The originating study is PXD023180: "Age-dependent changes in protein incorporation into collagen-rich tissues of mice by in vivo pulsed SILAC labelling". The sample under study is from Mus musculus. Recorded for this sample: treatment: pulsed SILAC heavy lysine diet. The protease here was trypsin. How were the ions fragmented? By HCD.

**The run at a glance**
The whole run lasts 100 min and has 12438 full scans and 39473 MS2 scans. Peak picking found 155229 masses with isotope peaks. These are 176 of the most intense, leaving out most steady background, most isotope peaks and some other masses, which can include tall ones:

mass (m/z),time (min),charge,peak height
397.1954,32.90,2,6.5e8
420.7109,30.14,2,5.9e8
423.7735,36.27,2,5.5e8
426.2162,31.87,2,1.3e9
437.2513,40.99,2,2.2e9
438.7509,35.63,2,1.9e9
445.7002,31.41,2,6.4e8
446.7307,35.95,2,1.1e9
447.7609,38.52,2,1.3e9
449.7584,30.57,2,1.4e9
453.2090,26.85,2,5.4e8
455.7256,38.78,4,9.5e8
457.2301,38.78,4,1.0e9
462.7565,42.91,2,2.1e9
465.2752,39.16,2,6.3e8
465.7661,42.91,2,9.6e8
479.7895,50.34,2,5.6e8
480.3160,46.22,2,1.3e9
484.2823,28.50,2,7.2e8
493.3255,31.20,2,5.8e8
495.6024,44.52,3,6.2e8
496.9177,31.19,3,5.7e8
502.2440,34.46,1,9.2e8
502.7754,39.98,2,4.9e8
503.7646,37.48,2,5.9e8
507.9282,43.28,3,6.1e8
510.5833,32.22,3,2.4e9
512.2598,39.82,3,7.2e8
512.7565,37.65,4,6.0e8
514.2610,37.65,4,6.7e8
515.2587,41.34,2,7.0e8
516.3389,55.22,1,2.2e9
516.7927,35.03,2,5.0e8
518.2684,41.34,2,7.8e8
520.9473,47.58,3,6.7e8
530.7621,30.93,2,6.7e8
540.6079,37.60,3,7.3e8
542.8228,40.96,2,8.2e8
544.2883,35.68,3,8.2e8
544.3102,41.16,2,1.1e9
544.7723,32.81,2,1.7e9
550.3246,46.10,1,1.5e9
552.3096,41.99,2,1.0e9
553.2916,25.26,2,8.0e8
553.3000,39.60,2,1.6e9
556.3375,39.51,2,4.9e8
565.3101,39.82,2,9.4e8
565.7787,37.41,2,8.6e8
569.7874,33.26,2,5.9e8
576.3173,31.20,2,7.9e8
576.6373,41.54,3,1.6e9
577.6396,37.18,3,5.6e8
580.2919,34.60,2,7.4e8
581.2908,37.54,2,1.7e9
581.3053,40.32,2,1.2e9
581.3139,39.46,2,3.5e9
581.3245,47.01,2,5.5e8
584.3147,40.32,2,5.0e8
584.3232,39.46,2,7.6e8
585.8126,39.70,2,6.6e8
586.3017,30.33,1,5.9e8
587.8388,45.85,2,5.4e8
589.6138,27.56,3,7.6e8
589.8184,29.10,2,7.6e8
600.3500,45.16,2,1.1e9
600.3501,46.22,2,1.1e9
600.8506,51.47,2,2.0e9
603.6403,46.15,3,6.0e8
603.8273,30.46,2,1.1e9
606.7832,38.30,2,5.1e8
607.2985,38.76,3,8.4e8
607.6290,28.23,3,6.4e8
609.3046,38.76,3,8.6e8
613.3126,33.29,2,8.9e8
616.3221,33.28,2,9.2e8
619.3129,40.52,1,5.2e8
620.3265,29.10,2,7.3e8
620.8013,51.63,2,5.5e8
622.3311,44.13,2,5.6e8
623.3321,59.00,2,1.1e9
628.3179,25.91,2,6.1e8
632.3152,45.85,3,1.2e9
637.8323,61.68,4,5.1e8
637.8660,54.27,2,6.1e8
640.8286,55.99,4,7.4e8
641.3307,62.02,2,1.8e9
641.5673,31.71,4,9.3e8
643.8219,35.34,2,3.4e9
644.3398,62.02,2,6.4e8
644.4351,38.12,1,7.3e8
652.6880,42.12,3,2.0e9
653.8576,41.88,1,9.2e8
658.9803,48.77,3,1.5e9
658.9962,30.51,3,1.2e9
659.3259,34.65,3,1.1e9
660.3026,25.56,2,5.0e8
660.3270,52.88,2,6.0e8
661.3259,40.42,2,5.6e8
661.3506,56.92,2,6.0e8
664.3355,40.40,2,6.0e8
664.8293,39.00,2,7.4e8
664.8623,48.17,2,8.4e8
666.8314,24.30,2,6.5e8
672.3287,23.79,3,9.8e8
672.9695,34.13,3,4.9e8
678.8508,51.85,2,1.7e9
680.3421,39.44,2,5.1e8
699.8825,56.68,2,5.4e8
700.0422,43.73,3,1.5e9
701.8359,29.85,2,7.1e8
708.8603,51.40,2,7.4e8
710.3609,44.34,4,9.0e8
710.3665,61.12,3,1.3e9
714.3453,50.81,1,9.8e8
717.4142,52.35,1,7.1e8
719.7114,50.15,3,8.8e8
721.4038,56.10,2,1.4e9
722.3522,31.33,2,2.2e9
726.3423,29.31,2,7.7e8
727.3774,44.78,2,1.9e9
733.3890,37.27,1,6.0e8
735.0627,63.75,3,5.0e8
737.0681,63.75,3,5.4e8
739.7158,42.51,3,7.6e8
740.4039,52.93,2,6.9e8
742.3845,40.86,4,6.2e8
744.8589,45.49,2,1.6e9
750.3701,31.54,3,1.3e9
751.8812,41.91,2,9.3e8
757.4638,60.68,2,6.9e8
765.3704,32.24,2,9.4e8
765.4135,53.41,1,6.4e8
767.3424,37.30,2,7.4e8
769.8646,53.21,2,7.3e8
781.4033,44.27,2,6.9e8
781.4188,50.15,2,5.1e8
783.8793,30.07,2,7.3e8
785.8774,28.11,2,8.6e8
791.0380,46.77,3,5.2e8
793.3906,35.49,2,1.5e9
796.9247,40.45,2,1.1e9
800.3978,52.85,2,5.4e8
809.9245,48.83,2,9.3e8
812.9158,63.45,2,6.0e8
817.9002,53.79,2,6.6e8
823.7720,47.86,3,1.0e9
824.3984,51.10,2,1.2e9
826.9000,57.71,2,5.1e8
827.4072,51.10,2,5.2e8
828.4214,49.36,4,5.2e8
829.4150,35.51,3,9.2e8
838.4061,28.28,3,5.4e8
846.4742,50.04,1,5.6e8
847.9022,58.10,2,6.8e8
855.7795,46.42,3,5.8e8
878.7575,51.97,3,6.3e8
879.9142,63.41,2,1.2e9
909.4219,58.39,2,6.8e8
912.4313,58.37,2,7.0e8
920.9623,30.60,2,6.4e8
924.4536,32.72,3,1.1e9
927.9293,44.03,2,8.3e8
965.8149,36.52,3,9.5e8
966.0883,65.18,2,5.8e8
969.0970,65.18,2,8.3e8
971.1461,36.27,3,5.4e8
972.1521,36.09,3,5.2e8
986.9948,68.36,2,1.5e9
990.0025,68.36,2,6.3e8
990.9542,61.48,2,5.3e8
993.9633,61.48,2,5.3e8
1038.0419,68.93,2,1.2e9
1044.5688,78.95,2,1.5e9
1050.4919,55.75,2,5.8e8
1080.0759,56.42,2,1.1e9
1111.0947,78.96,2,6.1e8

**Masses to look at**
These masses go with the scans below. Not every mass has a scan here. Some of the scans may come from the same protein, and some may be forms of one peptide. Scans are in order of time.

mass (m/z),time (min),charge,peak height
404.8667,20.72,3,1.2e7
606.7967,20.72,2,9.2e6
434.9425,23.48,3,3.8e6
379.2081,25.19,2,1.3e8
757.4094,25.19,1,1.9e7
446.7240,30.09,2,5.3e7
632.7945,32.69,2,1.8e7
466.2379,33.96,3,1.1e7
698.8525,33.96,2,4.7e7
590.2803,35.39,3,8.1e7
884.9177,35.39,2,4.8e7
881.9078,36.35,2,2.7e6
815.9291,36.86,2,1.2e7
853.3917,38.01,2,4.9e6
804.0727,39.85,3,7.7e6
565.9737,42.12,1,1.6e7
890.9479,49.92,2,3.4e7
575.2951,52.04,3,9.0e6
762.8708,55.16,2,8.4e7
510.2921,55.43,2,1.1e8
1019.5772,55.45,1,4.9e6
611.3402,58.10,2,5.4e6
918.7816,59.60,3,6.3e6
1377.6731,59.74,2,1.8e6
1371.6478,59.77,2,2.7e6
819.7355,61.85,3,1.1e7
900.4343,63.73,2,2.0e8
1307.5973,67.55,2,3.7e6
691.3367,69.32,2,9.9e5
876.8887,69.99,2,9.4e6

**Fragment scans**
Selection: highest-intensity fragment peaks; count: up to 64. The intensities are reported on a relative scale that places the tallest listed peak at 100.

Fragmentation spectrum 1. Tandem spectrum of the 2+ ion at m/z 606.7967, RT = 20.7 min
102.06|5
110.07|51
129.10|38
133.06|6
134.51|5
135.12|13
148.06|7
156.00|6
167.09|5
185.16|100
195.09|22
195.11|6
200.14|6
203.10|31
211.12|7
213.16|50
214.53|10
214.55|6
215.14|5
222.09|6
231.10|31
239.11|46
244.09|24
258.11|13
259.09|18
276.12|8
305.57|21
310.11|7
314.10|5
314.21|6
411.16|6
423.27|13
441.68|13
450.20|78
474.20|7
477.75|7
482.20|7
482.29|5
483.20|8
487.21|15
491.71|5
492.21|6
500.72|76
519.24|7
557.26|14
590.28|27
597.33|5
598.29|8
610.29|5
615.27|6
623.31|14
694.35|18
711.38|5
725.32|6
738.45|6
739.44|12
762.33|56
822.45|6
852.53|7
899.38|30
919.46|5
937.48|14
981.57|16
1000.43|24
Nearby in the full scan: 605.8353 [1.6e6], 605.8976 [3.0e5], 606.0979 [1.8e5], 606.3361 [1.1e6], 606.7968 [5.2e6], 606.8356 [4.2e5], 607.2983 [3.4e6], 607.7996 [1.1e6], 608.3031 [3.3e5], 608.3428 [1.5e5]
Shortlist:
#1 VITHGDAKDQE - very high
Source protein: Myosin regulatory light chain 11 (Myl11, P97457)
Assignments: 185.16 [a2], 450.20 [y8(2+)], 500.72 [y9(2+)], 762.33 [y7], 110.07 [Imm-H], 213.16 [b2], 239.11 [internal TH], 899.38 [y8], 590.28 [y5], 244.09 [internal DQ], 1000.43 [y9], 195.09 [internal HG], 259.09 [y2-NH3], 694.35 [b7], 557.26 [y10(2+)], 937.48 [b9], 623.31 [b6], 258.11 [y2-H2O], 441.68 [y8-NH3(2+)], 276.12 [y2], 310.11 [internal HGD], 148.06 [y1], 211.12 [internal TH-CO], 519.24 [y4], 411.16 [internal THGD], 314.21 [b3], 822.45 [b8], 492.21 [y9-NH3(2+)], 200.14 [internal AK], 491.71 [y9-H2O(2+)], 919.46 [b9-H2O], 215.14 [internal IT], 167.09 [internal HG-CO], 102.06 [Imm-E]

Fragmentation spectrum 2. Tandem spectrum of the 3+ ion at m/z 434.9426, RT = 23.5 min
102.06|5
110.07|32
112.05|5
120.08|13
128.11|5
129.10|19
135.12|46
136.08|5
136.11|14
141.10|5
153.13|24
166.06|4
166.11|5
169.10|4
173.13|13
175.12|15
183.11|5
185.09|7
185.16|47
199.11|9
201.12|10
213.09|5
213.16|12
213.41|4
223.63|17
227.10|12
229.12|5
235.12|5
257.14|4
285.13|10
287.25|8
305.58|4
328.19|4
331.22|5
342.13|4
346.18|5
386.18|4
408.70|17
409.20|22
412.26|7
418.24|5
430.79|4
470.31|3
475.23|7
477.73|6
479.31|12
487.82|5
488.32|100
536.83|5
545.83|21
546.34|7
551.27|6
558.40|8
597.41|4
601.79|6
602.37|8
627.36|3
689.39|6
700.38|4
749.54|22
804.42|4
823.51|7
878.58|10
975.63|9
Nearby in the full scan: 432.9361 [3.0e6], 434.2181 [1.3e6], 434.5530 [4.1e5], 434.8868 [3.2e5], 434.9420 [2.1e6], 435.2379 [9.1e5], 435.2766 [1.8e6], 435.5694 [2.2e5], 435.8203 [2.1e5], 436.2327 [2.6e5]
Shortlist:
#1 VLDPEGK[Label:13C(6)]GTIK[Label:13C(6)]K[Label:13C(6)] - very high
Source protein: Myosin regulatory light chain 11 (Myl11, P97457)
Assignments: 488.32 [y9(2+)], 185.16 [a2], 135.12 [y1-H2O], 153.13 [y1], 749.54 [y7], 545.83 [y10(2+)], 136.11 [y1-NH3], 227.10 [internal PE], 479.31 [y9-H2O(2+)], 213.16 [b2], 878.58 [y8], 201.12 [internal LD-CO], 199.11 [internal PE-CO], 975.63 [y9], 602.37 [y11(2+)], 558.40 [y5], 287.25 [y2], 185.09 [internal DP-CO], 102.06 [Imm-E], 213.09 [internal DP], 536.83 [y10-H2O(2+)], 229.12 [internal LD], 418.24 [internal PEGK[Label:13C(6)]], 430.79 [y8-H2O(2+)], 328.19 [b3], 342.13 [internal DPE]

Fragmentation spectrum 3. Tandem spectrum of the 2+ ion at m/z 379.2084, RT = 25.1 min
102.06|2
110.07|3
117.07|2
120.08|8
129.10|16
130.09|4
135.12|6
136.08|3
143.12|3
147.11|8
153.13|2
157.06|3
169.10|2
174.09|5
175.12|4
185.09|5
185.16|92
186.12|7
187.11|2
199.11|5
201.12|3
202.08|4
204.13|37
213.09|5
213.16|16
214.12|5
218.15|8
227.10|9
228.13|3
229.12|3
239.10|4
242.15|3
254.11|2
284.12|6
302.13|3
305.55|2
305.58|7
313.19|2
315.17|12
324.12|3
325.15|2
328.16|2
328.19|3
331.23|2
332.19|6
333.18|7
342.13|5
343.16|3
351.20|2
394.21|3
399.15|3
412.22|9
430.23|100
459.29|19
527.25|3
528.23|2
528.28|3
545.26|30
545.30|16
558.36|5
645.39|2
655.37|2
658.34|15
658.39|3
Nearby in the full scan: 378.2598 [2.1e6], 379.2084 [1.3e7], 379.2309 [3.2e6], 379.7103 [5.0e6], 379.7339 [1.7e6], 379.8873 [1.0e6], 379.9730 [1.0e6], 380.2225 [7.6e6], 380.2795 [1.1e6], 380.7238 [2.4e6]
Against scan 2, the neutral mass is about 545.40 Da lighter. Shared peaks include scan 2's b2 and b3. Moved by the same mass: scan 2's y7 to 204.13 (y2 here), y8 to 333.18 (y3 here), y9 to 430.23 (y4 here).
Shortlist:
#1 VLDPEGK - very high
Source protein: Myosin regulatory light chain 11 (Myl11, P97457) (or a close relative)
Assignments: 430.23 [y4], 185.16 [a2], 204.13 [y2], 545.26 [y5], 213.16 [b2], 129.10 [y1-H2O], 658.34 [y6], 315.17 [y3-H2O], 227.10 [internal PE], 412.22 [y4-H2O], 147.11 [y1], 186.12 [y2-H2O], 333.18 [y3], 284.12 [internal PEG], 342.13 [internal DPE], 213.09 [internal DP], 199.11 [internal PE-CO], 185.09 [internal DP-CO], 130.09 [y1-NH3], 324.12 [internal DPE-H2O], 201.12 [internal LD-CO], 328.19 [b3], 527.25 [y5-H2O], 399.15 [internal DPEG], 229.12 [internal LD], 528.23 [y5-NH3], 102.06 [Imm-E], 187.11 [y2-NH3]

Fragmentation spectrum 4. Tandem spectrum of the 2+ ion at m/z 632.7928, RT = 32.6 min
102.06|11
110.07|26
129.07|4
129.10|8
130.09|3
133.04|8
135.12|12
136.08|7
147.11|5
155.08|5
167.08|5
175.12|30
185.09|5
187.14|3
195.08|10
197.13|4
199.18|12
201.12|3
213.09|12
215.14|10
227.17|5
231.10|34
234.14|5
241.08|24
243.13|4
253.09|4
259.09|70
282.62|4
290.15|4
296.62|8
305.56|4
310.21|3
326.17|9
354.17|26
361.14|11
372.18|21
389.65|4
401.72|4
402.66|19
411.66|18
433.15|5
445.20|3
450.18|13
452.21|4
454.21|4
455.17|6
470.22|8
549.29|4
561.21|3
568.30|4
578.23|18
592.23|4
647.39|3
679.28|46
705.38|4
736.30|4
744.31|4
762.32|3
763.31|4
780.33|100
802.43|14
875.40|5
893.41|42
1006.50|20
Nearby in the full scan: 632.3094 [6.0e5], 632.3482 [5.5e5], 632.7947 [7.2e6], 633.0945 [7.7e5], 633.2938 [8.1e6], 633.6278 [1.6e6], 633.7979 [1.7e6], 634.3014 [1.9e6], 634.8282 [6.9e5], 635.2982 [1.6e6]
Shortlist:
#1 EELLTTQC[Carbamidomethyl]DR - very high
Source protein: Myosin regulatory light chain 11 (Myl11, P97457)
Assignments: 780.33 [y6], 259.09 [b2], 679.28 [y5], 893.41 [y7], 231.10 [a2], 175.12 [y1], 354.17 [b3-H2O], 241.08 [b2-H2O], 372.18 [b3], 1006.50 [y8], 578.23 [y4], 450.18 [y3], 199.18 [internal LL-CO], 102.06 [a1], 215.14 [internal LT], 133.04 [Imm-C(cam)], 875.40 [y7-H2O], 227.17 [internal LL], 433.15 [y3-NH3], 290.15 [y2], 197.13 [internal LT-H2O], 568.30 [b5-H2O], 763.31 [y6-NH3], 243.13 [internal EL], 762.32 [y6-H2O], 187.14 [internal LT-CO], 561.21 [y4-NH3]

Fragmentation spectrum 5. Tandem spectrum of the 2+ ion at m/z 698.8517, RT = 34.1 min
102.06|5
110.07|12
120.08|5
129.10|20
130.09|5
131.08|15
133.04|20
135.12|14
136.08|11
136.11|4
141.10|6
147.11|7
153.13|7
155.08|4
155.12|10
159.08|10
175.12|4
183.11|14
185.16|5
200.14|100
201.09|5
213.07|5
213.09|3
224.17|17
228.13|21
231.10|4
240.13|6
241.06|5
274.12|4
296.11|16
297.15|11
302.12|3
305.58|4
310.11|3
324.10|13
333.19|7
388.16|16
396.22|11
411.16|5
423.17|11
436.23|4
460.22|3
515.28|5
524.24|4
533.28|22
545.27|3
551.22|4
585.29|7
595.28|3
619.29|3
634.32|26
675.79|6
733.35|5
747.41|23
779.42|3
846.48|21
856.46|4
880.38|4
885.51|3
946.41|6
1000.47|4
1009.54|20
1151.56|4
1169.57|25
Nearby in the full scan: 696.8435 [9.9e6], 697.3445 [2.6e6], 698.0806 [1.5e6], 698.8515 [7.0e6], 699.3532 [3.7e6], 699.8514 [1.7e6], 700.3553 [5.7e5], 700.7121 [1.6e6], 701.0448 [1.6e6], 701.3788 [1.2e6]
Shortlist:
#1 NIC[Carbamidomethyl]YVITHGDAK[Label:13C(6)] - very high
Source protein: Myosin regulatory light chain 11 (Myl11, P97457)
Assignments: 200.14 [a2], 634.32 [y6], 1169.57 [y10], 747.41 [y7], 533.28 [y5], 228.13 [b2], 846.48 [y8], 1009.54 [y9], 133.04 [Imm-C(cam)], 224.17 [y2], 296.11 [internal C[Carbamidomethyl]Y-CO], 388.16 [b3], 135.12 [y1-H2O], 324.10 [internal C[Carbamidomethyl]Y], 110.07 [Imm-H], 136.08 [Imm-Y], 396.22 [y4], 423.17 [internal C[Carbamidomethyl]YV], 585.29 [y10(2+)], 153.13 [y1], 411.16 [internal THGD], 274.12 [internal IC[Carbamidomethyl]], 1151.56 [y10-H2O], 551.22 [b4], 136.11 [y1-NH3], 310.11 [internal HGD]

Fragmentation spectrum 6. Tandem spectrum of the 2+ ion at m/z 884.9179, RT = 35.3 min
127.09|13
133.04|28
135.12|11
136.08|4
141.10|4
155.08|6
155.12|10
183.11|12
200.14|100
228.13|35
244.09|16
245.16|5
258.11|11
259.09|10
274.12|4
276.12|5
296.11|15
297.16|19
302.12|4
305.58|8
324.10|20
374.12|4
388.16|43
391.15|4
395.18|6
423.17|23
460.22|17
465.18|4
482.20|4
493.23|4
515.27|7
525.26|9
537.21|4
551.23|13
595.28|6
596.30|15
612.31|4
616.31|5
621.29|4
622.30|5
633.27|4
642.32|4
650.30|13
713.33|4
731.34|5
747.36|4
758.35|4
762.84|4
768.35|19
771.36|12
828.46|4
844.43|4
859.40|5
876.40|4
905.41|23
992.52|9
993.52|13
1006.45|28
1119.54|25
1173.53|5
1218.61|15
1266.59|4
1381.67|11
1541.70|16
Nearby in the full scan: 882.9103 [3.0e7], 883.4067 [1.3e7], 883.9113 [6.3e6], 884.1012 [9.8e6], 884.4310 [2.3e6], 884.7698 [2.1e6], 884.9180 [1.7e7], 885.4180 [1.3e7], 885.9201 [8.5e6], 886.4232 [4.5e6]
Compared with scan 5, the neutral mass is about 372.13 Da heavier. Recurring here: scan 5's b2, b3 and b4. Moved by the same mass: scan 5's y1 to 525.26 (y4 here), y2 to 596.30 (y5 here), y4 to 768.35 (y7 here), y5 to 905.41 (y8 here), y6 to 1006.45 (y9 here).
Shortlist:
#1 NIC[Carbamidomethyl]YVITHGDAK[Label:13C(6)]DQE - very high
Source protein: Myosin regulatory light chain 11 (Myl11, P97457)
Assignments: 200.14 [a2], 388.16 [b3], 228.13 [b2], 1006.45 [y9], 133.04 [Imm-C(cam)], 1119.54 [y10], 423.17 [internal C[Carbamidomethyl]YV], 905.41 [y8], 324.10 [internal C[Carbamidomethyl]Y], 768.35 [y7], 1541.70 [y13], 244.09 [internal DQ], 1218.61 [y11], 596.30 [y5], 296.11 [internal C[Carbamidomethyl]Y-CO], 650.30 [b5], 551.23 [b4], 771.36 [y13(2+)], 1381.67 [y12], 258.11 [y2-H2O], 259.09 [y2-NH3], 525.26 [y4], 622.30 [a5], 276.12 [y2], 1173.53 [b10], 876.40 [precursor-NH3(2+)], 747.36 [b13(2+)], 274.12 [internal IC[Carbamidomethyl]], 633.27 [b5-NH3], 136.08 [Imm-Y], 762.84 [y13-NH3(2+)], 391.15 [y3], 374.12 [y3-NH3]

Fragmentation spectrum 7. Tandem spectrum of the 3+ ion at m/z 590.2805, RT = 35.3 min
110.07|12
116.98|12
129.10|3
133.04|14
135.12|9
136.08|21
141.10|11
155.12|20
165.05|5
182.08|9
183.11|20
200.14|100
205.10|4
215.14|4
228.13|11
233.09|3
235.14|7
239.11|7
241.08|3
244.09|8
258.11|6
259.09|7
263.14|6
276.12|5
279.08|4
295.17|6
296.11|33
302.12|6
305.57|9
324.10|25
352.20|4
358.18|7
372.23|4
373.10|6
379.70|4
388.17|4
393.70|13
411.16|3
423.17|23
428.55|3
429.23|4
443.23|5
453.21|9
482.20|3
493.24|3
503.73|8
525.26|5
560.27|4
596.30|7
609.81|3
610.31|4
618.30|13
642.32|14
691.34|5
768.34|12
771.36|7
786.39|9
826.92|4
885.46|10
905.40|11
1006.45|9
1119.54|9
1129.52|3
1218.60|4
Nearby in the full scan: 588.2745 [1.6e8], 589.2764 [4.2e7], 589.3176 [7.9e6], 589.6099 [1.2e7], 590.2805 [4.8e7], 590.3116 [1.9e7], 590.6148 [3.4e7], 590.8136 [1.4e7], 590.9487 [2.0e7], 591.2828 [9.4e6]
Same neutral mass as scan 6, at another charge and at about the same time. The peaks in common include scan 6's y4, y5, y7, y8, y9, y10, y11 and y13(2+).
Shortlist:
#1 NIC[Carbamidomethyl]YVITHGDAK[Label:13C(6)]DQE - very high
Source protein: Myosin regulatory light chain 11 (Myl11, P97457)
Assignments: 200.14 [a2], 296.11 [internal C[Carbamidomethyl]Y-CO], 324.10 [internal C[Carbamidomethyl]Y], 423.17 [internal C[Carbamidomethyl]YV], 136.08 [Imm-Y], 133.04 [Imm-C(cam)], 110.07 [Imm-H], 768.34 [y7], 905.40 [y8], 228.13 [b2], 453.21 [y8(2+)], 1006.45 [y9], 1119.54 [y10], 244.09 [internal DQ], 503.73 [y9(2+)], 239.11 [internal TH], 235.14 [internal YV-CO], 771.36 [y13(2+)], 259.09 [y2-NH3], 596.30 [y5], 258.11 [y2-H2O], 263.14 [internal YV], 525.26 [y4], 691.34 [y12(2+)], 276.12 [y2], 1218.60 [y11], 352.20 [internal ITH], 215.14 [internal IT], 388.17 [b3], 610.31 [y11(2+)+i], 560.27 [y10(2+)], 411.16 [internal THGD], 609.81 [y11(2+)]

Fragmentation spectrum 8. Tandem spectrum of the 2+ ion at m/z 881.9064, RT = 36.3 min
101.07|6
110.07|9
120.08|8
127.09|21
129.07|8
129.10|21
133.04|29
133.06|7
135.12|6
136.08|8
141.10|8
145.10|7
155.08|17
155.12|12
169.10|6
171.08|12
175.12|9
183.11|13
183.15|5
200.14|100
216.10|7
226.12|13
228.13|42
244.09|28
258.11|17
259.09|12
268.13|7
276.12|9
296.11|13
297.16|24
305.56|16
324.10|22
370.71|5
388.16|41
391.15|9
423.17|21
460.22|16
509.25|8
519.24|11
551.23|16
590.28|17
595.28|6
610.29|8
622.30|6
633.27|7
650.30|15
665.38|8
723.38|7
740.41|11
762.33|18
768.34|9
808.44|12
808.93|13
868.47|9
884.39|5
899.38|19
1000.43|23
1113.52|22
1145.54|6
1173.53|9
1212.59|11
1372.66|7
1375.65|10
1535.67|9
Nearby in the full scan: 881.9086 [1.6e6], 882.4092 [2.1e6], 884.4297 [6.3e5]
Compared with scan 7, this peptide measures about 6.02 Da lighter. Shared peaks include that scan's b2, b3 and y2. Moved by the same mass: scan 7's y4 to 519.24, y5 to 590.28, y7 to 762.33, y8 to 899.38, y9 to 1000.43.
Shortlist:
#1 NIC[Carbamidomethyl]YVITHGDAKDQE - very high
Source protein: Myosin regulatory light chain 11 (Myl11, P97457)
Assignments: 200.14 [a2], 228.13 [b2], 388.16 [b3], 133.04 [Imm-C(cam)], 244.09 [internal DQ], 1000.43 [y9], 1113.52 [y10], 324.10 [internal C[Carbamidomethyl]Y], 423.17 [internal C[Carbamidomethyl]YV], 899.38 [y8], 762.33 [y7], 590.28 [y5], 258.11 [y2-H2O], 551.23 [b4], 650.30 [b5], 296.11 [internal C[Carbamidomethyl]Y-CO], 259.09 [y2-NH3], 519.24 [y4], 1212.59 [y11], 1375.65 [y12], 276.12 [y2], 110.07 [Imm-H], 1173.53 [b10], 391.15 [y3], 1535.67 [y13], 768.34 [y13(2+)], 136.08 [Imm-Y], 216.10 [internal DQ-CO], 1372.66 [b12], 633.27 [b5-NH3], 1145.54 [a10], 622.30 [a5], 101.07 [Imm-Q]

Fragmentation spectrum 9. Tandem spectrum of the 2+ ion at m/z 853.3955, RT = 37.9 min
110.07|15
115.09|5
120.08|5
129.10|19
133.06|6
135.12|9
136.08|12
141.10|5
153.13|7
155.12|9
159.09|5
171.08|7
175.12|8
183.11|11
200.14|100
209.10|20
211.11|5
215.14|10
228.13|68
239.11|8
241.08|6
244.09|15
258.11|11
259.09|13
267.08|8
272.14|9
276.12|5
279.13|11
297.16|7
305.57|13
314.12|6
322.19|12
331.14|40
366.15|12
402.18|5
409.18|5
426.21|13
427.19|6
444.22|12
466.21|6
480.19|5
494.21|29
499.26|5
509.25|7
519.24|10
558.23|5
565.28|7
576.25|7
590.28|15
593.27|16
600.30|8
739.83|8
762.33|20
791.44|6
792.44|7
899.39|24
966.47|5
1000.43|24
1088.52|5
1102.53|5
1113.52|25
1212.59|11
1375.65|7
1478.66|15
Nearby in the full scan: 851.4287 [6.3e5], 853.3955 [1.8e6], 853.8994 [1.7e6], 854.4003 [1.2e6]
Against scan 8, the neutral mass is about 57.02 Da lighter. Shared peaks include that scan's y4, y5, y7, y8, y9, y10, y11 and y12. Shifted by that mass, divided by the ion's charge: scan 8's b3 to 331.14, b4 to 494.21, b5 to 593.27, y13 to 1478.66, y13(2+) to 739.83.
Shortlist:
#1 NICYVITHGDAKDQE - very high
Source protein: Myosin regulatory light chain 11 (Myl11, P97457)
Assignments: 200.14 [a2], 228.13 [b2], 331.14 [b3], 494.21 [b4], 1113.52 [y10], 1000.43 [y9], 899.39 [y8], 762.33 [y7], 593.27 [b5], 1478.66 [y13], 110.07 [Imm-H], 244.09 [internal DQ], 590.28 [y5], 259.09 [y2-NH3], 366.15 [internal CYV], 136.08 [Imm-Y], 258.11 [y2-H2O], 1212.59 [y11], 215.14 [internal IT], 519.24 [y4], 739.83 [y13(2+)], 239.11 [internal TH], 267.08 [internal CY], 565.28 [a5], 576.25 [b5-NH3], 1375.65 [y12], 466.21 [a4], 314.12 [b3-NH3], 276.12 [y2], 211.11 [b2-NH3]

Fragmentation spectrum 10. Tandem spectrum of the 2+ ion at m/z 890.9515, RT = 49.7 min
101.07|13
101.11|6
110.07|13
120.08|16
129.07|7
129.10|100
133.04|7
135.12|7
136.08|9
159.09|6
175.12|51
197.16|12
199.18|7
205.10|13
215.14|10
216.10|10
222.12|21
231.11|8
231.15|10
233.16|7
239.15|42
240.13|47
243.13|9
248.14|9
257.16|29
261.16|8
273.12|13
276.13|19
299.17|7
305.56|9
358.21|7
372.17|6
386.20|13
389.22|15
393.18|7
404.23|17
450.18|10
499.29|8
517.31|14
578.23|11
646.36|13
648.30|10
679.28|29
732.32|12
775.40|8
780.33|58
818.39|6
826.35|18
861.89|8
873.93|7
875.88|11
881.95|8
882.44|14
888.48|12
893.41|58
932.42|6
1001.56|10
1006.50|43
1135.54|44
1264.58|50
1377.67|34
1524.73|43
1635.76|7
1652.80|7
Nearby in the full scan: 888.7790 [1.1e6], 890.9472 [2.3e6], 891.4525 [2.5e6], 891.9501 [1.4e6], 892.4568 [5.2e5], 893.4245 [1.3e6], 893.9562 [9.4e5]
Against scan 4, the neutral mass is about 516.32 Da heavier. The peaks in common include that scan's y1, y3, y4, y5, y6, y7 and y8. Moved by the same mass: scan 4's b2 to 775.40 (b6 here), b3 to 888.48 (b7 here).
Shortlist:
#1 KQFLEELLTTQC[Carbamidomethyl]DR - very high
Source protein: Myosin regulatory light chain 11 (Myl11, P97457)
Assignments: 893.41 [y7], 780.33 [y6], 175.12 [y1], 1264.58 [y10], 240.13 [b2-NH3], 1135.54 [y9], 1006.50 [y8], 1524.73 [y12], 239.15 [b2-H2O], 1377.67 [y11], 679.28 [y5], 257.16 [b2], 276.13 [internal QF], 404.23 [b3], 120.08 [Imm-F], 389.22 [internal QFL], 882.44 [precursor-H2O(2+)+i], 517.31 [b4], 646.36 [b5], 273.12 [y2-NH3], 101.07 [Imm-Q], 888.48 [b7], 578.23 [y4], 1001.56 [b8], 215.14 [internal LT], 450.18 [y3], 243.13 [internal LE], 248.14 [internal QF-CO], 775.40 [b6], 261.16 [internal FL], 881.95 [precursor-H2O(2+)], 233.16 [internal FL-CO], 1652.80 [y13], 1635.76 [y13-NH3], 133.04 [Imm-C(cam)], 372.17 [internal LEE], 818.39 [y13-NH3(2+)], 101.11 [a1]

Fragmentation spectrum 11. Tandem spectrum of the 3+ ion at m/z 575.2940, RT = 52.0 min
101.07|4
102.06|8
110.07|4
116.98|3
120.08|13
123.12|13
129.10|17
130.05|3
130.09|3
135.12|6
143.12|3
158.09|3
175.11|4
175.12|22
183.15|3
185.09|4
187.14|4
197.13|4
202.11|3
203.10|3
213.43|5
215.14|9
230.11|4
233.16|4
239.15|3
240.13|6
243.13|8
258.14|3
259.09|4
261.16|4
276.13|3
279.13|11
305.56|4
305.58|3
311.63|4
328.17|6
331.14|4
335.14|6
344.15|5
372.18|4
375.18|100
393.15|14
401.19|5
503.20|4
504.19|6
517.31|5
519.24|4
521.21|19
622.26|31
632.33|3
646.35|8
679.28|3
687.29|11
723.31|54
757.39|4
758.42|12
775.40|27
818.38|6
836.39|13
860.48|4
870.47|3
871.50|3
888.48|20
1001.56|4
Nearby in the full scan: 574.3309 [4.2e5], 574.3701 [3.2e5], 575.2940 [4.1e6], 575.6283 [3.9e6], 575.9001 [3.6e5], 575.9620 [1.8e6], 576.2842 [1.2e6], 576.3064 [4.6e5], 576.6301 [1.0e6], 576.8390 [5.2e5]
Against scan 10, the neutral mass is about 57.03 Da lighter. Shared peaks include that scan's b4, b5, b6, b7, b8 and y1. Shifted by that mass: that scan's y3 to 393.15, y4 to 521.21, y5 to 622.26, y6 to 723.31, y7 to 836.39.
Shortlist:
#1 KQFLEELLTTQCDR - very high
Source protein: Myosin regulatory light chain 11 (Myl11, P97457)
Assignments: 723.31 [y6], 622.26 [y5], 775.40 [b6], 175.12 [y1], 888.48 [b7], 521.21 [y4], 393.15 [y3], 120.08 [b2-H2O(2+)], 836.39 [y7], 215.14 [internal LT], 102.06 [Imm-E], 243.13 [internal LE], 646.35 [b5], 818.38 [y7-H2O], 504.19 [y4-NH3], 240.13 [b2-NH3], 517.31 [b4], 503.20 [y4-H2O], 259.09 [internal EE], 261.16 [internal FL], 757.39 [b6-H2O], 1001.56 [b8], 233.16 [internal FL-CO], 101.07 [Imm-Q], 230.11 [internal TQ], 187.14 [internal LT-CO], 311.63 [y5(2+)], 372.18 [internal LEE], 197.13 [internal LT-H2O], 175.11 [internal TT-CO], 860.48 [a7], 185.09 [internal TT-H2O], 519.24 [internal FLEE], 870.47 [b7-H2O], 276.13 [internal QF], 239.15 [b2-H2O], 203.10 [internal TT], 158.09 [y1-NH3]

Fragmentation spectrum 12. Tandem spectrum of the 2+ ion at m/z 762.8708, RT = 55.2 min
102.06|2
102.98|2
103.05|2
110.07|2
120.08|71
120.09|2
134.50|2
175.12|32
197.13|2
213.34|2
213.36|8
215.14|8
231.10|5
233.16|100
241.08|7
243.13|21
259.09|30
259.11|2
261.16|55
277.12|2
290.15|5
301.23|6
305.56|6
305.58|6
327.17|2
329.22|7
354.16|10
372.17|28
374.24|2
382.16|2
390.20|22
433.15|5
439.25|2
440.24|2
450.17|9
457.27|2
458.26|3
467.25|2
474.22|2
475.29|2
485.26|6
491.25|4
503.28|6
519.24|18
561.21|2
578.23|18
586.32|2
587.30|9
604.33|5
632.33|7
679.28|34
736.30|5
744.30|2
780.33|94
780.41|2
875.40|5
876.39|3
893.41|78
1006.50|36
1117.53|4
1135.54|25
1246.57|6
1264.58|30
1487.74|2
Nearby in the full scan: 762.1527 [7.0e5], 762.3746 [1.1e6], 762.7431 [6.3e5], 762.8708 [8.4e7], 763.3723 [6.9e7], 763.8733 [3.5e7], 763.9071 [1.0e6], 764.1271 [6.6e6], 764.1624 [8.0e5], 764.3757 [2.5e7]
Against scan 10, this peptide measures about 256.16 Da lighter. Recurring here: scan 10's y3, y4, y5, y6, y7, y8, y9 and y10. Shifted by that mass: scan 10's b4 to 261.16 (b2 here), b5 to 390.20 (b3 here), b6 to 519.24 (b4 here), b7 to 632.33 (b5 here).
Shortlist:
#1 FLEELLTTQC[Carbamidomethyl]DR - very high
Source protein: Myosin regulatory light chain 11 (Myl11, P97457)
Assignments: 233.16 [a2], 780.33 [y6], 893.41 [y7], 120.08 [Imm-F], 261.16 [b2], 1006.50 [y8], 679.28 [y5], 175.12 [y1], 259.09 [internal EE], 1264.58 [y10], 372.17 [internal LEE], 1135.54 [y9], 390.20 [b3], 243.13 [internal LE], 578.23 [y4], 519.24 [b4], 354.16 [internal LEE-H2O], 450.17 [y3], 215.14 [internal LT], 241.08 [internal EE-H2O], 632.33 [b5], 485.26 [internal LEEL], 1246.57 [y10-H2O], 433.15 [y3-NH3], 231.10 [internal EE-CO], 875.40 [y7-H2O], 604.33 [a5], 290.15 [y2], 1117.53 [y9-H2O], 491.25 [a4], 876.39 [y7-NH3], 102.06 [Imm-E], 457.27 [internal ELLT], 561.21 [y4-NH3], 197.13 [internal LT-H2O]

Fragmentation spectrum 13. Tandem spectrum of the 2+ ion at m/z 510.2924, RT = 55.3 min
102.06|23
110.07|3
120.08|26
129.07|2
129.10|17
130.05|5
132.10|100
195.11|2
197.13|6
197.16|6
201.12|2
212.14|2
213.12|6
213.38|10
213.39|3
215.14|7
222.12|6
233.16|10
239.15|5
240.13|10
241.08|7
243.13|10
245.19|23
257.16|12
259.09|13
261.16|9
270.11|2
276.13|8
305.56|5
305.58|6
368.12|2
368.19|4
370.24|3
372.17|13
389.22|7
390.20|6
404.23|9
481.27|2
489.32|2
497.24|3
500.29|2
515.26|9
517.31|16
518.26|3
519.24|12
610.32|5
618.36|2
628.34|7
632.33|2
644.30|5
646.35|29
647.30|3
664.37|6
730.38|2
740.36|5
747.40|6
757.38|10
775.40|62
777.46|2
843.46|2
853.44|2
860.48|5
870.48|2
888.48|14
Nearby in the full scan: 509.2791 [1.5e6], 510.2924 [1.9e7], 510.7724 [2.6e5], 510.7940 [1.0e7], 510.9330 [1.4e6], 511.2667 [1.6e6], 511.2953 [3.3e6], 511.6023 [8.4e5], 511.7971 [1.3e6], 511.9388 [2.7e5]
Compared with scan 11, the neutral mass is about 704.29 Da lighter. Shared peaks include scan 11's b4, b5, b6 and b7. Moved by the same mass: scan 11's y7 to 132.10 (y1 here).
Shortlist:
#1 KQFLEELL - very high
Source protein: Myosin regulatory light chain 11 (Myl11, P97457)
Assignments: 132.10 [y1], 775.40 [b6], 646.35 [b5], 120.08 [Imm-F], 245.19 [y2], 102.06 [Imm-E], 517.31 [b4], 888.48 [b7], 259.09 [internal EE], 372.17 [internal LEE], 257.16 [b2], 519.24 [internal FLEE], 243.13 [internal LE], 757.38 [b6-H2O], 233.16 [internal FL-CO], 240.13 [b2-NH3], 404.23 [b3], 261.16 [internal FL], 276.13 [internal QF], 389.22 [internal QFL], 215.14 [internal LE-CO], 241.08 [internal EE-H2O], 628.34 [b5-H2O], 747.40 [a6], 390.20 [internal FLE], 860.48 [a7], 239.15 [b2-H2O], 518.26 [internal QFLE], 618.36 [a5], 500.29 [b4-NH3], 489.32 [a4], 870.48 [b7-H2O]

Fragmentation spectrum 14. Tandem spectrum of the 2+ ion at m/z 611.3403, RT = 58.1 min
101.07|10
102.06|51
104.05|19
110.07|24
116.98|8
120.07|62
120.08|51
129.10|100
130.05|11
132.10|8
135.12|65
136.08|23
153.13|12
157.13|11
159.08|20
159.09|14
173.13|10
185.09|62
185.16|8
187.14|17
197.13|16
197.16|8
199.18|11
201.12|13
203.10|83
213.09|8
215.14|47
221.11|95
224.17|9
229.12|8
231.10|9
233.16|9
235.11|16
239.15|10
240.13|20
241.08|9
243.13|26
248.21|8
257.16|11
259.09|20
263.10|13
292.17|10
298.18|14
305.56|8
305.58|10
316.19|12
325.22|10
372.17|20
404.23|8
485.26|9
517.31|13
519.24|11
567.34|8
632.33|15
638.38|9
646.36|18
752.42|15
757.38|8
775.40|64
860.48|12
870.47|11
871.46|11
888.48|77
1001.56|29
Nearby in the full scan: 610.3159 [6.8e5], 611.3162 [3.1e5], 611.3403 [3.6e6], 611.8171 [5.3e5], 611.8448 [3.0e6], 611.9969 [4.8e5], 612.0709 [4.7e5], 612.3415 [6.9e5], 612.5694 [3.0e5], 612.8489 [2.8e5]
Relative to scan 13, this peptide measures about 202.10 Da heavier. Shared peaks include scan 13's b2, b3, b4, b5, b6 and b7.
Shortlist:
#1 KQFLEELLTT - very high
Source protein: Myosin regulatory light chain 11 (Myl11, P97457)
Assignments: 221.11 [y2], 203.10 [y2-H2O], 888.48 [b7], 775.40 [b6], 120.07 [y1], 102.06 [y1-H2O], 120.08 [Imm-F], 215.14 [internal LT], 1001.56 [b8], 243.13 [internal LE], 372.17 [internal LEE], 240.13 [b2-NH3], 259.09 [internal EE], 646.36 [b5], 187.14 [internal LT-CO], 197.13 [internal LT-H2O], 517.31 [b4], 860.48 [a7], 316.19 [y3-H2O], 257.16 [b2], 870.47 [b7-H2O], 519.24 [internal FLEE], 871.46 [b7-NH3], 101.07 [Imm-Q], 239.15 [b2-H2O], 231.10 [internal EE-CO], 241.08 [internal EE-H2O], 485.26 [internal LEEL], 404.23 [b3], 757.38 [b6-H2O]

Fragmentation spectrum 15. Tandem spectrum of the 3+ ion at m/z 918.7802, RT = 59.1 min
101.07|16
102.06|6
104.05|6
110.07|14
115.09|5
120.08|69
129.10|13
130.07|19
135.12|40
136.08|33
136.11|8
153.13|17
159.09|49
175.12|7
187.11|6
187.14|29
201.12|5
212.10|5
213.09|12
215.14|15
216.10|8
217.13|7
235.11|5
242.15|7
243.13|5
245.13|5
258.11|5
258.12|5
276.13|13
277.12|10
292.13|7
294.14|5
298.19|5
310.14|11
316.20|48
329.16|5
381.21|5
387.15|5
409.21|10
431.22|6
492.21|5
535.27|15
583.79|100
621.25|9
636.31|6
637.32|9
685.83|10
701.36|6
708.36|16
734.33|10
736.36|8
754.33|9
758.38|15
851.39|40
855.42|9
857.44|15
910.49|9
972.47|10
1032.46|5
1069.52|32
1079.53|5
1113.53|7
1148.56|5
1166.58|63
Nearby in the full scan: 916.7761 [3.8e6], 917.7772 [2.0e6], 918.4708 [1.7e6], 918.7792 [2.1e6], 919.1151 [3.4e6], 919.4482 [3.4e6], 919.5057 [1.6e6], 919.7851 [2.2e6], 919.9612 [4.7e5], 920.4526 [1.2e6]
Shortlist:
#1 FSQEEIK[Label:13C(6)]NMWAAFPPDVGGNVDYK[Label:13C(6)] - very high
Source protein: Myosin regulatory light chain 11 (Myl11, P97457)
Assignments: 583.79 [y11(2+)], 120.08 [Imm-F], 1166.58 [y11], 159.09 [Imm-W], 316.20 [y2], 135.12 [y1-H2O], 136.08 [Imm-Y], 1069.52 [y10], 153.13 [y1], 101.07 [Imm-Q], 535.27 [y10(2+)], 758.38 [y7], 857.44 [y8], 215.14 [internal EI-CO], 213.09 [internal PD], 310.14 [internal PPD], 734.33 [b6], 685.83 [b11(2+)], 972.47 [y9], 409.21 [internal PPDV], 621.25 [b5], 216.10 [internal SQ], 136.11 [y1-NH3], 217.13 [internal FP-CO], 1113.53 [b9], 431.22 [y3], 102.06 [Imm-E], 104.05 [Imm-M], 701.36 [y6], 1148.56 [y11-H2O], 492.21 [b4], 245.13 [internal FP], 387.15 [internal QEE], 298.19 [y2-H2O], 258.12 [internal WA], 243.13 [internal EI], 329.16 [internal WAA], 258.11 [internal QE], 235.11 [b2]

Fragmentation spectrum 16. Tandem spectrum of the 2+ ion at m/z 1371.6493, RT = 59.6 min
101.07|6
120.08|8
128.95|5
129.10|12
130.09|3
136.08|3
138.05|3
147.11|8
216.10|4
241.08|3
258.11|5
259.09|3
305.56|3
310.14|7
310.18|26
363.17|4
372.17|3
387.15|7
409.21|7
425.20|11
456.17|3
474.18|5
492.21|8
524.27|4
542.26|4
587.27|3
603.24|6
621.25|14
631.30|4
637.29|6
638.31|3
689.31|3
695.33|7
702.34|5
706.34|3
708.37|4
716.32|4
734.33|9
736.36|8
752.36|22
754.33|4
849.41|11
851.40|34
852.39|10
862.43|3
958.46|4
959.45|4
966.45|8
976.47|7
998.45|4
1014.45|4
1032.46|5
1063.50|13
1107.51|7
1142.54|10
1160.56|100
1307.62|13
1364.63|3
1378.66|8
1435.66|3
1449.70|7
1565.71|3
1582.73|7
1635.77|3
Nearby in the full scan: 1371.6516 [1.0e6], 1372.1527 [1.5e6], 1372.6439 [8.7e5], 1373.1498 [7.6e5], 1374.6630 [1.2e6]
Against scan 15, this peptide measures about 12.03 Da lighter. The peaks in common include that scan's b4, b5 and b6.
Shortlist:
#1 FSQEEIKNMWAAFPPDVGGNVDYK - very high
Source protein: Myosin regulatory light chain 11 (Myl11, P97457)
Assignments: 1160.56 [y11], 310.18 [y2], 752.36 [y7], 621.25 [b5], 1063.50 [y10], 1307.62 [y12], 129.10 [y1-H2O], 425.20 [y3], 1142.54 [y11-H2O], 734.33 [b6], 147.11 [y1], 492.21 [b4], 120.08 [Imm-F], 1378.66 [y13], 966.45 [y9], 1449.70 [y14], 1582.73 [b13], 310.14 [internal PPD], 695.33 [y6], 1107.51 [b9], 409.21 [internal PPDV], 976.47 [b8], 387.15 [internal QEE], 101.07 [Imm-Q], 603.24 [b5-H2O], 474.18 [internal SQEE], 258.11 [internal QE], 716.32 [b6-H2O], 958.46 [b8-H2O], 363.17 [b3], 524.27 [y4], 216.10 [internal SQ], 959.45 [b8-NH3], 638.31 [y5], 241.08 [internal EE-H2O], 130.09 [y1-NH3], 706.34 [a6], 259.09 [internal EE], 1435.66 [b12], 136.08 [Imm-Y], 1635.77 [y15], 1565.71 [b13-NH3], 862.43 [b7], 372.17 [internal EEI], 1364.63 [b11]

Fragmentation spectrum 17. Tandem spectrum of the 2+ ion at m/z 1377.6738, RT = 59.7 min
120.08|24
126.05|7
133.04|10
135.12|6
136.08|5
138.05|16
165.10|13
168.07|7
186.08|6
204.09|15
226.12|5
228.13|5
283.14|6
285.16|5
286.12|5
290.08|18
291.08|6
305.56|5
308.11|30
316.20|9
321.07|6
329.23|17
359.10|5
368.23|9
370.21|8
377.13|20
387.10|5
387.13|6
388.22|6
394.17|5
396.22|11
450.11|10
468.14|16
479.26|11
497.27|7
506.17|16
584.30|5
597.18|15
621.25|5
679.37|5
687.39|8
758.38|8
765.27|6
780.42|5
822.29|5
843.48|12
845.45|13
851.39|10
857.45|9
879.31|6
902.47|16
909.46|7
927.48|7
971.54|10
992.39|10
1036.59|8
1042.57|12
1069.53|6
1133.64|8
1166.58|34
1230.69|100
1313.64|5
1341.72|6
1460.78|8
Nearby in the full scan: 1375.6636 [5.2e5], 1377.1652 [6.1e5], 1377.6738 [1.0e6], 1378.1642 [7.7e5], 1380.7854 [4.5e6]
The same neutral mass as scan 15, at another charge. The peaks in common include scan 15's b5, y2, y7, y8, y10 and y11.
Shortlist:
#1 FSQEEIK[Label:13C(6)]NMWAAFPPDVGGNVDYK[Label:13C(6)] - high
Source protein: Myosin regulatory light chain 11 (Myl11, P97457)
Assignments: 1166.58 [y11], 120.08 [Imm-F], 857.45 [y8], 316.20 [y2], 758.38 [y7], 1069.53 [y10], 135.12 [y1-H2O], 621.25 [b5], 1313.64 [y12], 136.08 [Imm-Y]

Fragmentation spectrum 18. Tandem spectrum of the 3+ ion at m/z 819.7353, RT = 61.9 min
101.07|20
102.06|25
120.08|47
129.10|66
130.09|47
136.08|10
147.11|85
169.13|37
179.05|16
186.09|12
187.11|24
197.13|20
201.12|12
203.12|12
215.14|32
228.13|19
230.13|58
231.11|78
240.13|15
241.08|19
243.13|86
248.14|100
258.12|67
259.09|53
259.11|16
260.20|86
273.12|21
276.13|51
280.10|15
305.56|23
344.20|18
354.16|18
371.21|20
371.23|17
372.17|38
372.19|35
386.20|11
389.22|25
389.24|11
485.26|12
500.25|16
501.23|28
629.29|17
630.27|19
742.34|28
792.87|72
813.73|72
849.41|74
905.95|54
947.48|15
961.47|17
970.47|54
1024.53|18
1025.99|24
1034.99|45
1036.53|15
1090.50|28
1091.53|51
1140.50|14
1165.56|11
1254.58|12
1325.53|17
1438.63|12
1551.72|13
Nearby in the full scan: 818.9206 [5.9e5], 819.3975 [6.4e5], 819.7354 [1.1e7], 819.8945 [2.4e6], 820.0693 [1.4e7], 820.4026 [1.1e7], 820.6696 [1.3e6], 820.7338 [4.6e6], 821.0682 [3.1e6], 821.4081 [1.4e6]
Shortlist:
#1 QFLEELLTTQCDRFSQEEIK - very high
Source protein: Myosin regulatory light chain 11 (Myl11, P97457)
Assignments: 248.14 [a2], 243.13 [internal LE], 260.20 [y2], 147.11 [y1], 849.41 [y14(2+)], 813.73 [precursor-H2O(3+)], 792.87 [y13(2+)], 258.12 [b2-H2O], 129.10 [y1-H2O], 905.95 [y15(2+)], 970.47 [b16(2+)], 259.09 [internal EE], 276.13 [b2], 1091.53 [y18(2+)], 130.09 [y1-NH3], 120.08 [Imm-F], 1034.99 [b17(2+)], 372.17 [internal LEE], 372.19 [b3-NH3], 215.14 [internal LT], 1090.50 [b18-H2O(2+)], 501.23 [b4-NH3], 742.34 [y12(2+)], 102.06 [Imm-E], 389.22 [b3], 1025.99 [b17-H2O(2+)], 101.07 [a1], 197.13 [internal LT-H2O], 371.21 [b3-H2O], 241.08 [internal EE-H2O], 630.27 [b5-NH3], 354.16 [internal LEE-H2O], 629.29 [b5-H2O], 371.23 [y3-H2O], 961.47 [b16-H2O(2+)], 500.25 [b4-H2O], 259.11 [b2-NH3], 1036.53 [y8], 485.26 [internal LEEL], 1254.58 [y10], 389.24 [y3]

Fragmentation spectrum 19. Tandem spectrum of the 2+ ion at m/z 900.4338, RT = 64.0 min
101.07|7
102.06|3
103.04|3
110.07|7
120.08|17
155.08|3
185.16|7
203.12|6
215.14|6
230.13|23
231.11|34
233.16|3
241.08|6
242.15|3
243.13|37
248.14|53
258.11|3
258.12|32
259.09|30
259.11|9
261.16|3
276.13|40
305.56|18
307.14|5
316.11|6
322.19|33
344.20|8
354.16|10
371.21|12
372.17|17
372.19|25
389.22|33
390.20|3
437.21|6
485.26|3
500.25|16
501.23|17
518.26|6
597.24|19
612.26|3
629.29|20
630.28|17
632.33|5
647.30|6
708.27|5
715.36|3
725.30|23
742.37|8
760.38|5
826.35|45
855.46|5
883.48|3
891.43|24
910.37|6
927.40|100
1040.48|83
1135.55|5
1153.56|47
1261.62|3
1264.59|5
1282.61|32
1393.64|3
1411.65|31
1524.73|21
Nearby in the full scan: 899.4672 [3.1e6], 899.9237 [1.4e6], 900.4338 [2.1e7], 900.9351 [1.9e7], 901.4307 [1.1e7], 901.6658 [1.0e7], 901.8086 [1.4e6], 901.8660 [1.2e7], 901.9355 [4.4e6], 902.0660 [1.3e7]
Against scan 18, the neutral mass is about 657.33 Da lighter. Recurring here: scan 18's b2 and b3. Moved by the same mass: that scan's y10 to 597.24 (y4 here).
Shortlist:
#1 QFLEELLTTQC[Carbamidomethyl]DRF - very high
Source protein: Myosin regulatory light chain 11 (Myl11, P97457)
Assignments: 927.40 [y7], 1040.48 [y8], 248.14 [a2], 1153.56 [y9], 826.35 [y6], 276.13 [b2], 243.13 [internal LE], 322.19 [y2], 389.22 [b3], 1282.61 [y10], 258.12 [b2-H2O], 1411.65 [y11], 259.09 [internal EE], 372.19 [b3-NH3], 891.43 [precursor-H2O(2+)], 725.30 [y5], 1524.73 [y12], 629.29 [b5-H2O], 597.24 [y4], 501.23 [b4-NH3], 120.08 [Imm-F], 372.17 [internal LEE], 630.28 [b5-NH3], 500.25 [b4-H2O], 371.21 [b3-H2O], 354.16 [internal LEE-H2O], 259.11 [b2-NH3], 742.37 [b6-H2O], 101.07 [a1], 215.14 [internal LT], 910.37 [y7-NH3], 647.30 [b5], 518.26 [b4], 437.21 [y3], 241.08 [internal EE-H2O], 1264.59 [y10-H2O], 708.27 [y5-NH3], 855.46 [b7-H2O], 1135.55 [y9-H2O], 760.38 [b6], 390.20 [internal FLE], 102.06 [Imm-E], 233.16 [internal FL-CO], 1393.64 [y11-H2O], 485.26 [internal LEEL], 261.16 [internal FL]

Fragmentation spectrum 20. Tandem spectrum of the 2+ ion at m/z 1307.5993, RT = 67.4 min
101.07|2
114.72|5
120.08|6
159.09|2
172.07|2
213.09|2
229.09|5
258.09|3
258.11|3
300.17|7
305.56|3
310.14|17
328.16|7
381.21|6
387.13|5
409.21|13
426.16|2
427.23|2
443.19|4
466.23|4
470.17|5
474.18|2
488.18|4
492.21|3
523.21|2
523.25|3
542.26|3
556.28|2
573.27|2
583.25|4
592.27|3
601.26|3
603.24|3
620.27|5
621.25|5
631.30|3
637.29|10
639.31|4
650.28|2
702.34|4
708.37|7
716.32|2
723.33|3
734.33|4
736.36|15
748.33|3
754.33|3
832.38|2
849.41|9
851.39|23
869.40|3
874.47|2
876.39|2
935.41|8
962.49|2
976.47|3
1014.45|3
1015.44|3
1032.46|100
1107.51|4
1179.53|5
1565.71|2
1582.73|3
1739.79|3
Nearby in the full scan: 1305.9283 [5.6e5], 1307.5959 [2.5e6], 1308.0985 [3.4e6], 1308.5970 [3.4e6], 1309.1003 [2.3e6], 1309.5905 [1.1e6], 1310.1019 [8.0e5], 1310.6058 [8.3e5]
Compared with scan 16, this peptide measures about 128.10 Da lighter. Recurring here: scan 16's b4, b5, b6, b8, b9 and b13. Moved by the same mass: that scan's y10 to 935.41 (y9 here), y11 to 1032.46 (y10 here), y12 to 1179.53 (y11 here).
Shortlist:
#1 FSQEEIKNMWAAFPPDVGGNVDY - high
Source protein: Myosin regulatory light chain 11 (Myl11, P97457)
Assignments: 1032.46 [y10], 310.14 [internal PPD], 409.21 [internal PPDV], 935.41 [y9], 328.16 [internal VGGN], 120.08 [Imm-F], 621.25 [b5], 229.09 [internal GGN], 1179.53 [y11], 734.33 [b6], 1107.51 [b9], 466.23 [internal PPDVG], 1582.73 [b13], 258.11 [internal QE], 523.25 [internal PPDVGG], 976.47 [b8], 1015.44 [y10-NH3], 1014.45 [y10-H2O], 723.33 [y7], 492.21 [b4], 603.24 [b5-H2O], 474.18 [internal SQEE], 101.07 [Imm-Q], 172.07 [internal GN], 213.09 [internal PD], 1565.71 [b13-NH3], 159.09 [Imm-W], 716.32 [b6-H2O]

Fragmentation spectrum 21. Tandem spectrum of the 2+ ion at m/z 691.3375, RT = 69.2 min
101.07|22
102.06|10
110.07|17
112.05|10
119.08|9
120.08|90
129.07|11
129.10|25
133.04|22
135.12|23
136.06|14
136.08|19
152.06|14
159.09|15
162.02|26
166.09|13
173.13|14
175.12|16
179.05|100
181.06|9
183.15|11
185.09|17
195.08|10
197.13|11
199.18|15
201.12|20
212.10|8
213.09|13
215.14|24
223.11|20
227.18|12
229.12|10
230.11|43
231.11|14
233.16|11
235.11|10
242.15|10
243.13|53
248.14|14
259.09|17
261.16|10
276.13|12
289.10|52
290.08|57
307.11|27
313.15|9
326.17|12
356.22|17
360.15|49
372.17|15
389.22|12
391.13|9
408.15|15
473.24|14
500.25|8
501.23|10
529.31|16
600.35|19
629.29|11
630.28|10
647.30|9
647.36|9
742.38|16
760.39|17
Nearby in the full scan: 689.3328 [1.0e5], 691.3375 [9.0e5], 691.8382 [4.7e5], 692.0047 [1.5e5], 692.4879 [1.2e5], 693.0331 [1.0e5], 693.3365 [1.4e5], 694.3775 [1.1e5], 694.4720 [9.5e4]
Against scan 19, this peptide measures about 418.19 Da lighter. The peaks in common include scan 19's b2, b3, b5 and b6. Moved by the same mass: scan 19's y4 to 179.05 (y1 here), y5 to 307.11 (y2 here), y6 to 408.15 (y3 here).
Shortlist:
#1 QFLEELLTTQC[Carbamidomethyl] - very high
Source protein: Myosin regulatory light chain 11 (Myl11, P97457)
Assignments: 179.05 [y1], 120.08 [Imm-F], 290.08 [y2-NH3], 289.10 [y2-H2O], 307.11 [y2], 133.04 [Imm-C(cam)], 101.07 [a1], 760.39 [b6], 356.22 [internal ELL], 742.38 [b6-H2O], 408.15 [y3], 248.14 [a2], 276.13 [b2], 389.22 [b3], 629.29 [b5-H2O], 501.23 [b4-NH3], 630.28 [b5-NH3], 102.06 [Imm-E], 647.30 [b5], 391.13 [y3-NH3], 500.25 [b4-H2O]

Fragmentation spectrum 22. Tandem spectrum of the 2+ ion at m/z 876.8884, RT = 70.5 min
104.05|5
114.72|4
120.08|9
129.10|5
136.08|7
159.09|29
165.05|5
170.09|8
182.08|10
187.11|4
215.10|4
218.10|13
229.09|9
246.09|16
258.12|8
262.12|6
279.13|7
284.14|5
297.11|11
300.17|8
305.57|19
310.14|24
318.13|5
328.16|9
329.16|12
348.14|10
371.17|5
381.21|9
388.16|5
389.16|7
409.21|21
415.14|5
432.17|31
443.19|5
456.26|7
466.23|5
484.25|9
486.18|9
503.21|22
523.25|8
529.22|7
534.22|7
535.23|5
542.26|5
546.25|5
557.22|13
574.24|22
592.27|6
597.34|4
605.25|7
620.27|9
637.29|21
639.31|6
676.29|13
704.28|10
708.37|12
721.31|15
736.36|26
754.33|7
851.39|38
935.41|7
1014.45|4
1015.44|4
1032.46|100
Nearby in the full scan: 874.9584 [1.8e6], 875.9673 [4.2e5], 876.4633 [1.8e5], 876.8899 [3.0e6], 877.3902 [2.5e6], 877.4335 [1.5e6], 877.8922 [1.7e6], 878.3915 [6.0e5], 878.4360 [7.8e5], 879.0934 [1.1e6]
Compared with scan 20, this peptide measures about 861.42 Da lighter. Recurring here: that scan's y9 and y10. Moved by the same mass: scan 20's b9 to 246.09 (b2 here), b13 to 721.31 (b6 here).
Shortlist:
#1 NMWAAFPPDVGGNVDY - very high
Source protein: Myosin regulatory light chain 11 (Myl11, P97457)
Assignments: 1032.46 [y10], 432.17 [b3], 159.09 [Imm-W], 310.14 [internal PPD], 503.21 [b4], 574.24 [b5], 409.21 [internal PPDV], 246.09 [b2], 721.31 [b6], 557.22 [b5-NH3], 218.10 [a2], 329.16 [internal WAA], 297.11 [y2], 704.28 [b6-NH3], 182.08 [y1], 120.08 [Imm-F], 328.16 [internal VGGN], 486.18 [b4-NH3], 229.09 [internal GGN], 258.12 [internal WA], 523.25 [internal PPDVGG], 935.41 [y9], 136.08 [Imm-Y], 389.16 [internal MWA], 415.14 [b3-NH3], 546.25 [a5], 318.13 [internal MW], 466.23 [internal PPDVG], 104.05 [Imm-M], 1015.44 [y10-NH3], 1014.45 [y10-H2O], 187.11 [internal DV-CO], 215.10 [internal DV]

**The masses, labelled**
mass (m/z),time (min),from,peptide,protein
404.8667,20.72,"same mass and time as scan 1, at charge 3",VITHGDAKDQE,Myl11
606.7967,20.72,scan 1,VITHGDAKDQE,Myl11
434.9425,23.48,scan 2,VLDPEGK[Label:13C(6)]GTIK[Label:13C(6)]K[Label:13C(6)],Myl11
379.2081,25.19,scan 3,VLDPEGK,Myl11 (or a close relative)
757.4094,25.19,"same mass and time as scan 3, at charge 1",VLDPEGK,Myl11 (or a close relative)
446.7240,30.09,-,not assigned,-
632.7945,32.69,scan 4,EELLTTQC[Carbamidomethyl]DR,Myl11
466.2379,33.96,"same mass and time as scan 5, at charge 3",NIC[Carbamidomethyl]YVITHGDAK[Label:13C(6)],Myl11
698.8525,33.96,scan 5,NIC[Carbamidomethyl]YVITHGDAK[Label:13C(6)],Myl11
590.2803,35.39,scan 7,NIC[Carbamidomethyl]YVITHGDAK[Label:13C(6)]DQE,Myl11
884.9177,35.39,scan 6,NIC[Carbamidomethyl]YVITHGDAK[Label:13C(6)]DQE,Myl11
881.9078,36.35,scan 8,NIC[Carbamidomethyl]YVITHGDAKDQE,Myl11
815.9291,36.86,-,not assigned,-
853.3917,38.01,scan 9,NICYVITHGDAKDQE,Myl11
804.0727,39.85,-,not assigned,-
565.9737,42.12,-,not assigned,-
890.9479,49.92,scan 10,KQFLEELLTTQC[Carbamidomethyl]DR,Myl11
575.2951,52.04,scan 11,KQFLEELLTTQCDR,Myl11
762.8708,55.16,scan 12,FLEELLTTQC[Carbamidomethyl]DR,Myl11
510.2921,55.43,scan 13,KQFLEELL,Myl11
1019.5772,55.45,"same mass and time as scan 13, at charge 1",KQFLEELL,Myl11
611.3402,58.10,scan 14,KQFLEELLTT,Myl11
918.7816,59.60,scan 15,FSQEEIK[Label:13C(6)]NMWAAFPPDVGGNVDYK[Label:13C(6)],Myl11
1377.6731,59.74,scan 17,FSQEEIK[Label:13C(6)]NMWAAFPPDVGGNVDYK[Label:13C(6)],Myl11
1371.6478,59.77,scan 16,FSQEEIKNMWAAFPPDVGGNVDYK,Myl11
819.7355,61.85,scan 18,QFLEELLTTQCDRFSQEEIK,Myl11
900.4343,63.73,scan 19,QFLEELLTTQC[Carbamidomethyl]DRF,Myl11
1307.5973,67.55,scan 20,FSQEEIKNMWAAFPPDVGGNVDY,Myl11
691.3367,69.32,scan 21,QFLEELLTTQC[Carbamidomethyl],Myl11
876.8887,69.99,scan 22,NMWAAFPPDVGGNVDY,Myl11

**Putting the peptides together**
- Scans 1, 2, 3, 4, 5, 6, 7, 8, 9, 10, 11, 12, 13, 14, 15, 16, 17, 18, 19, 20, 21 and 22: 16 peptides of Myosin regulatory light chain 11 (Myl11, P97457). These scans cover residues 106-169 of its 169 residues. 1 of the peptides could also come from a close relative.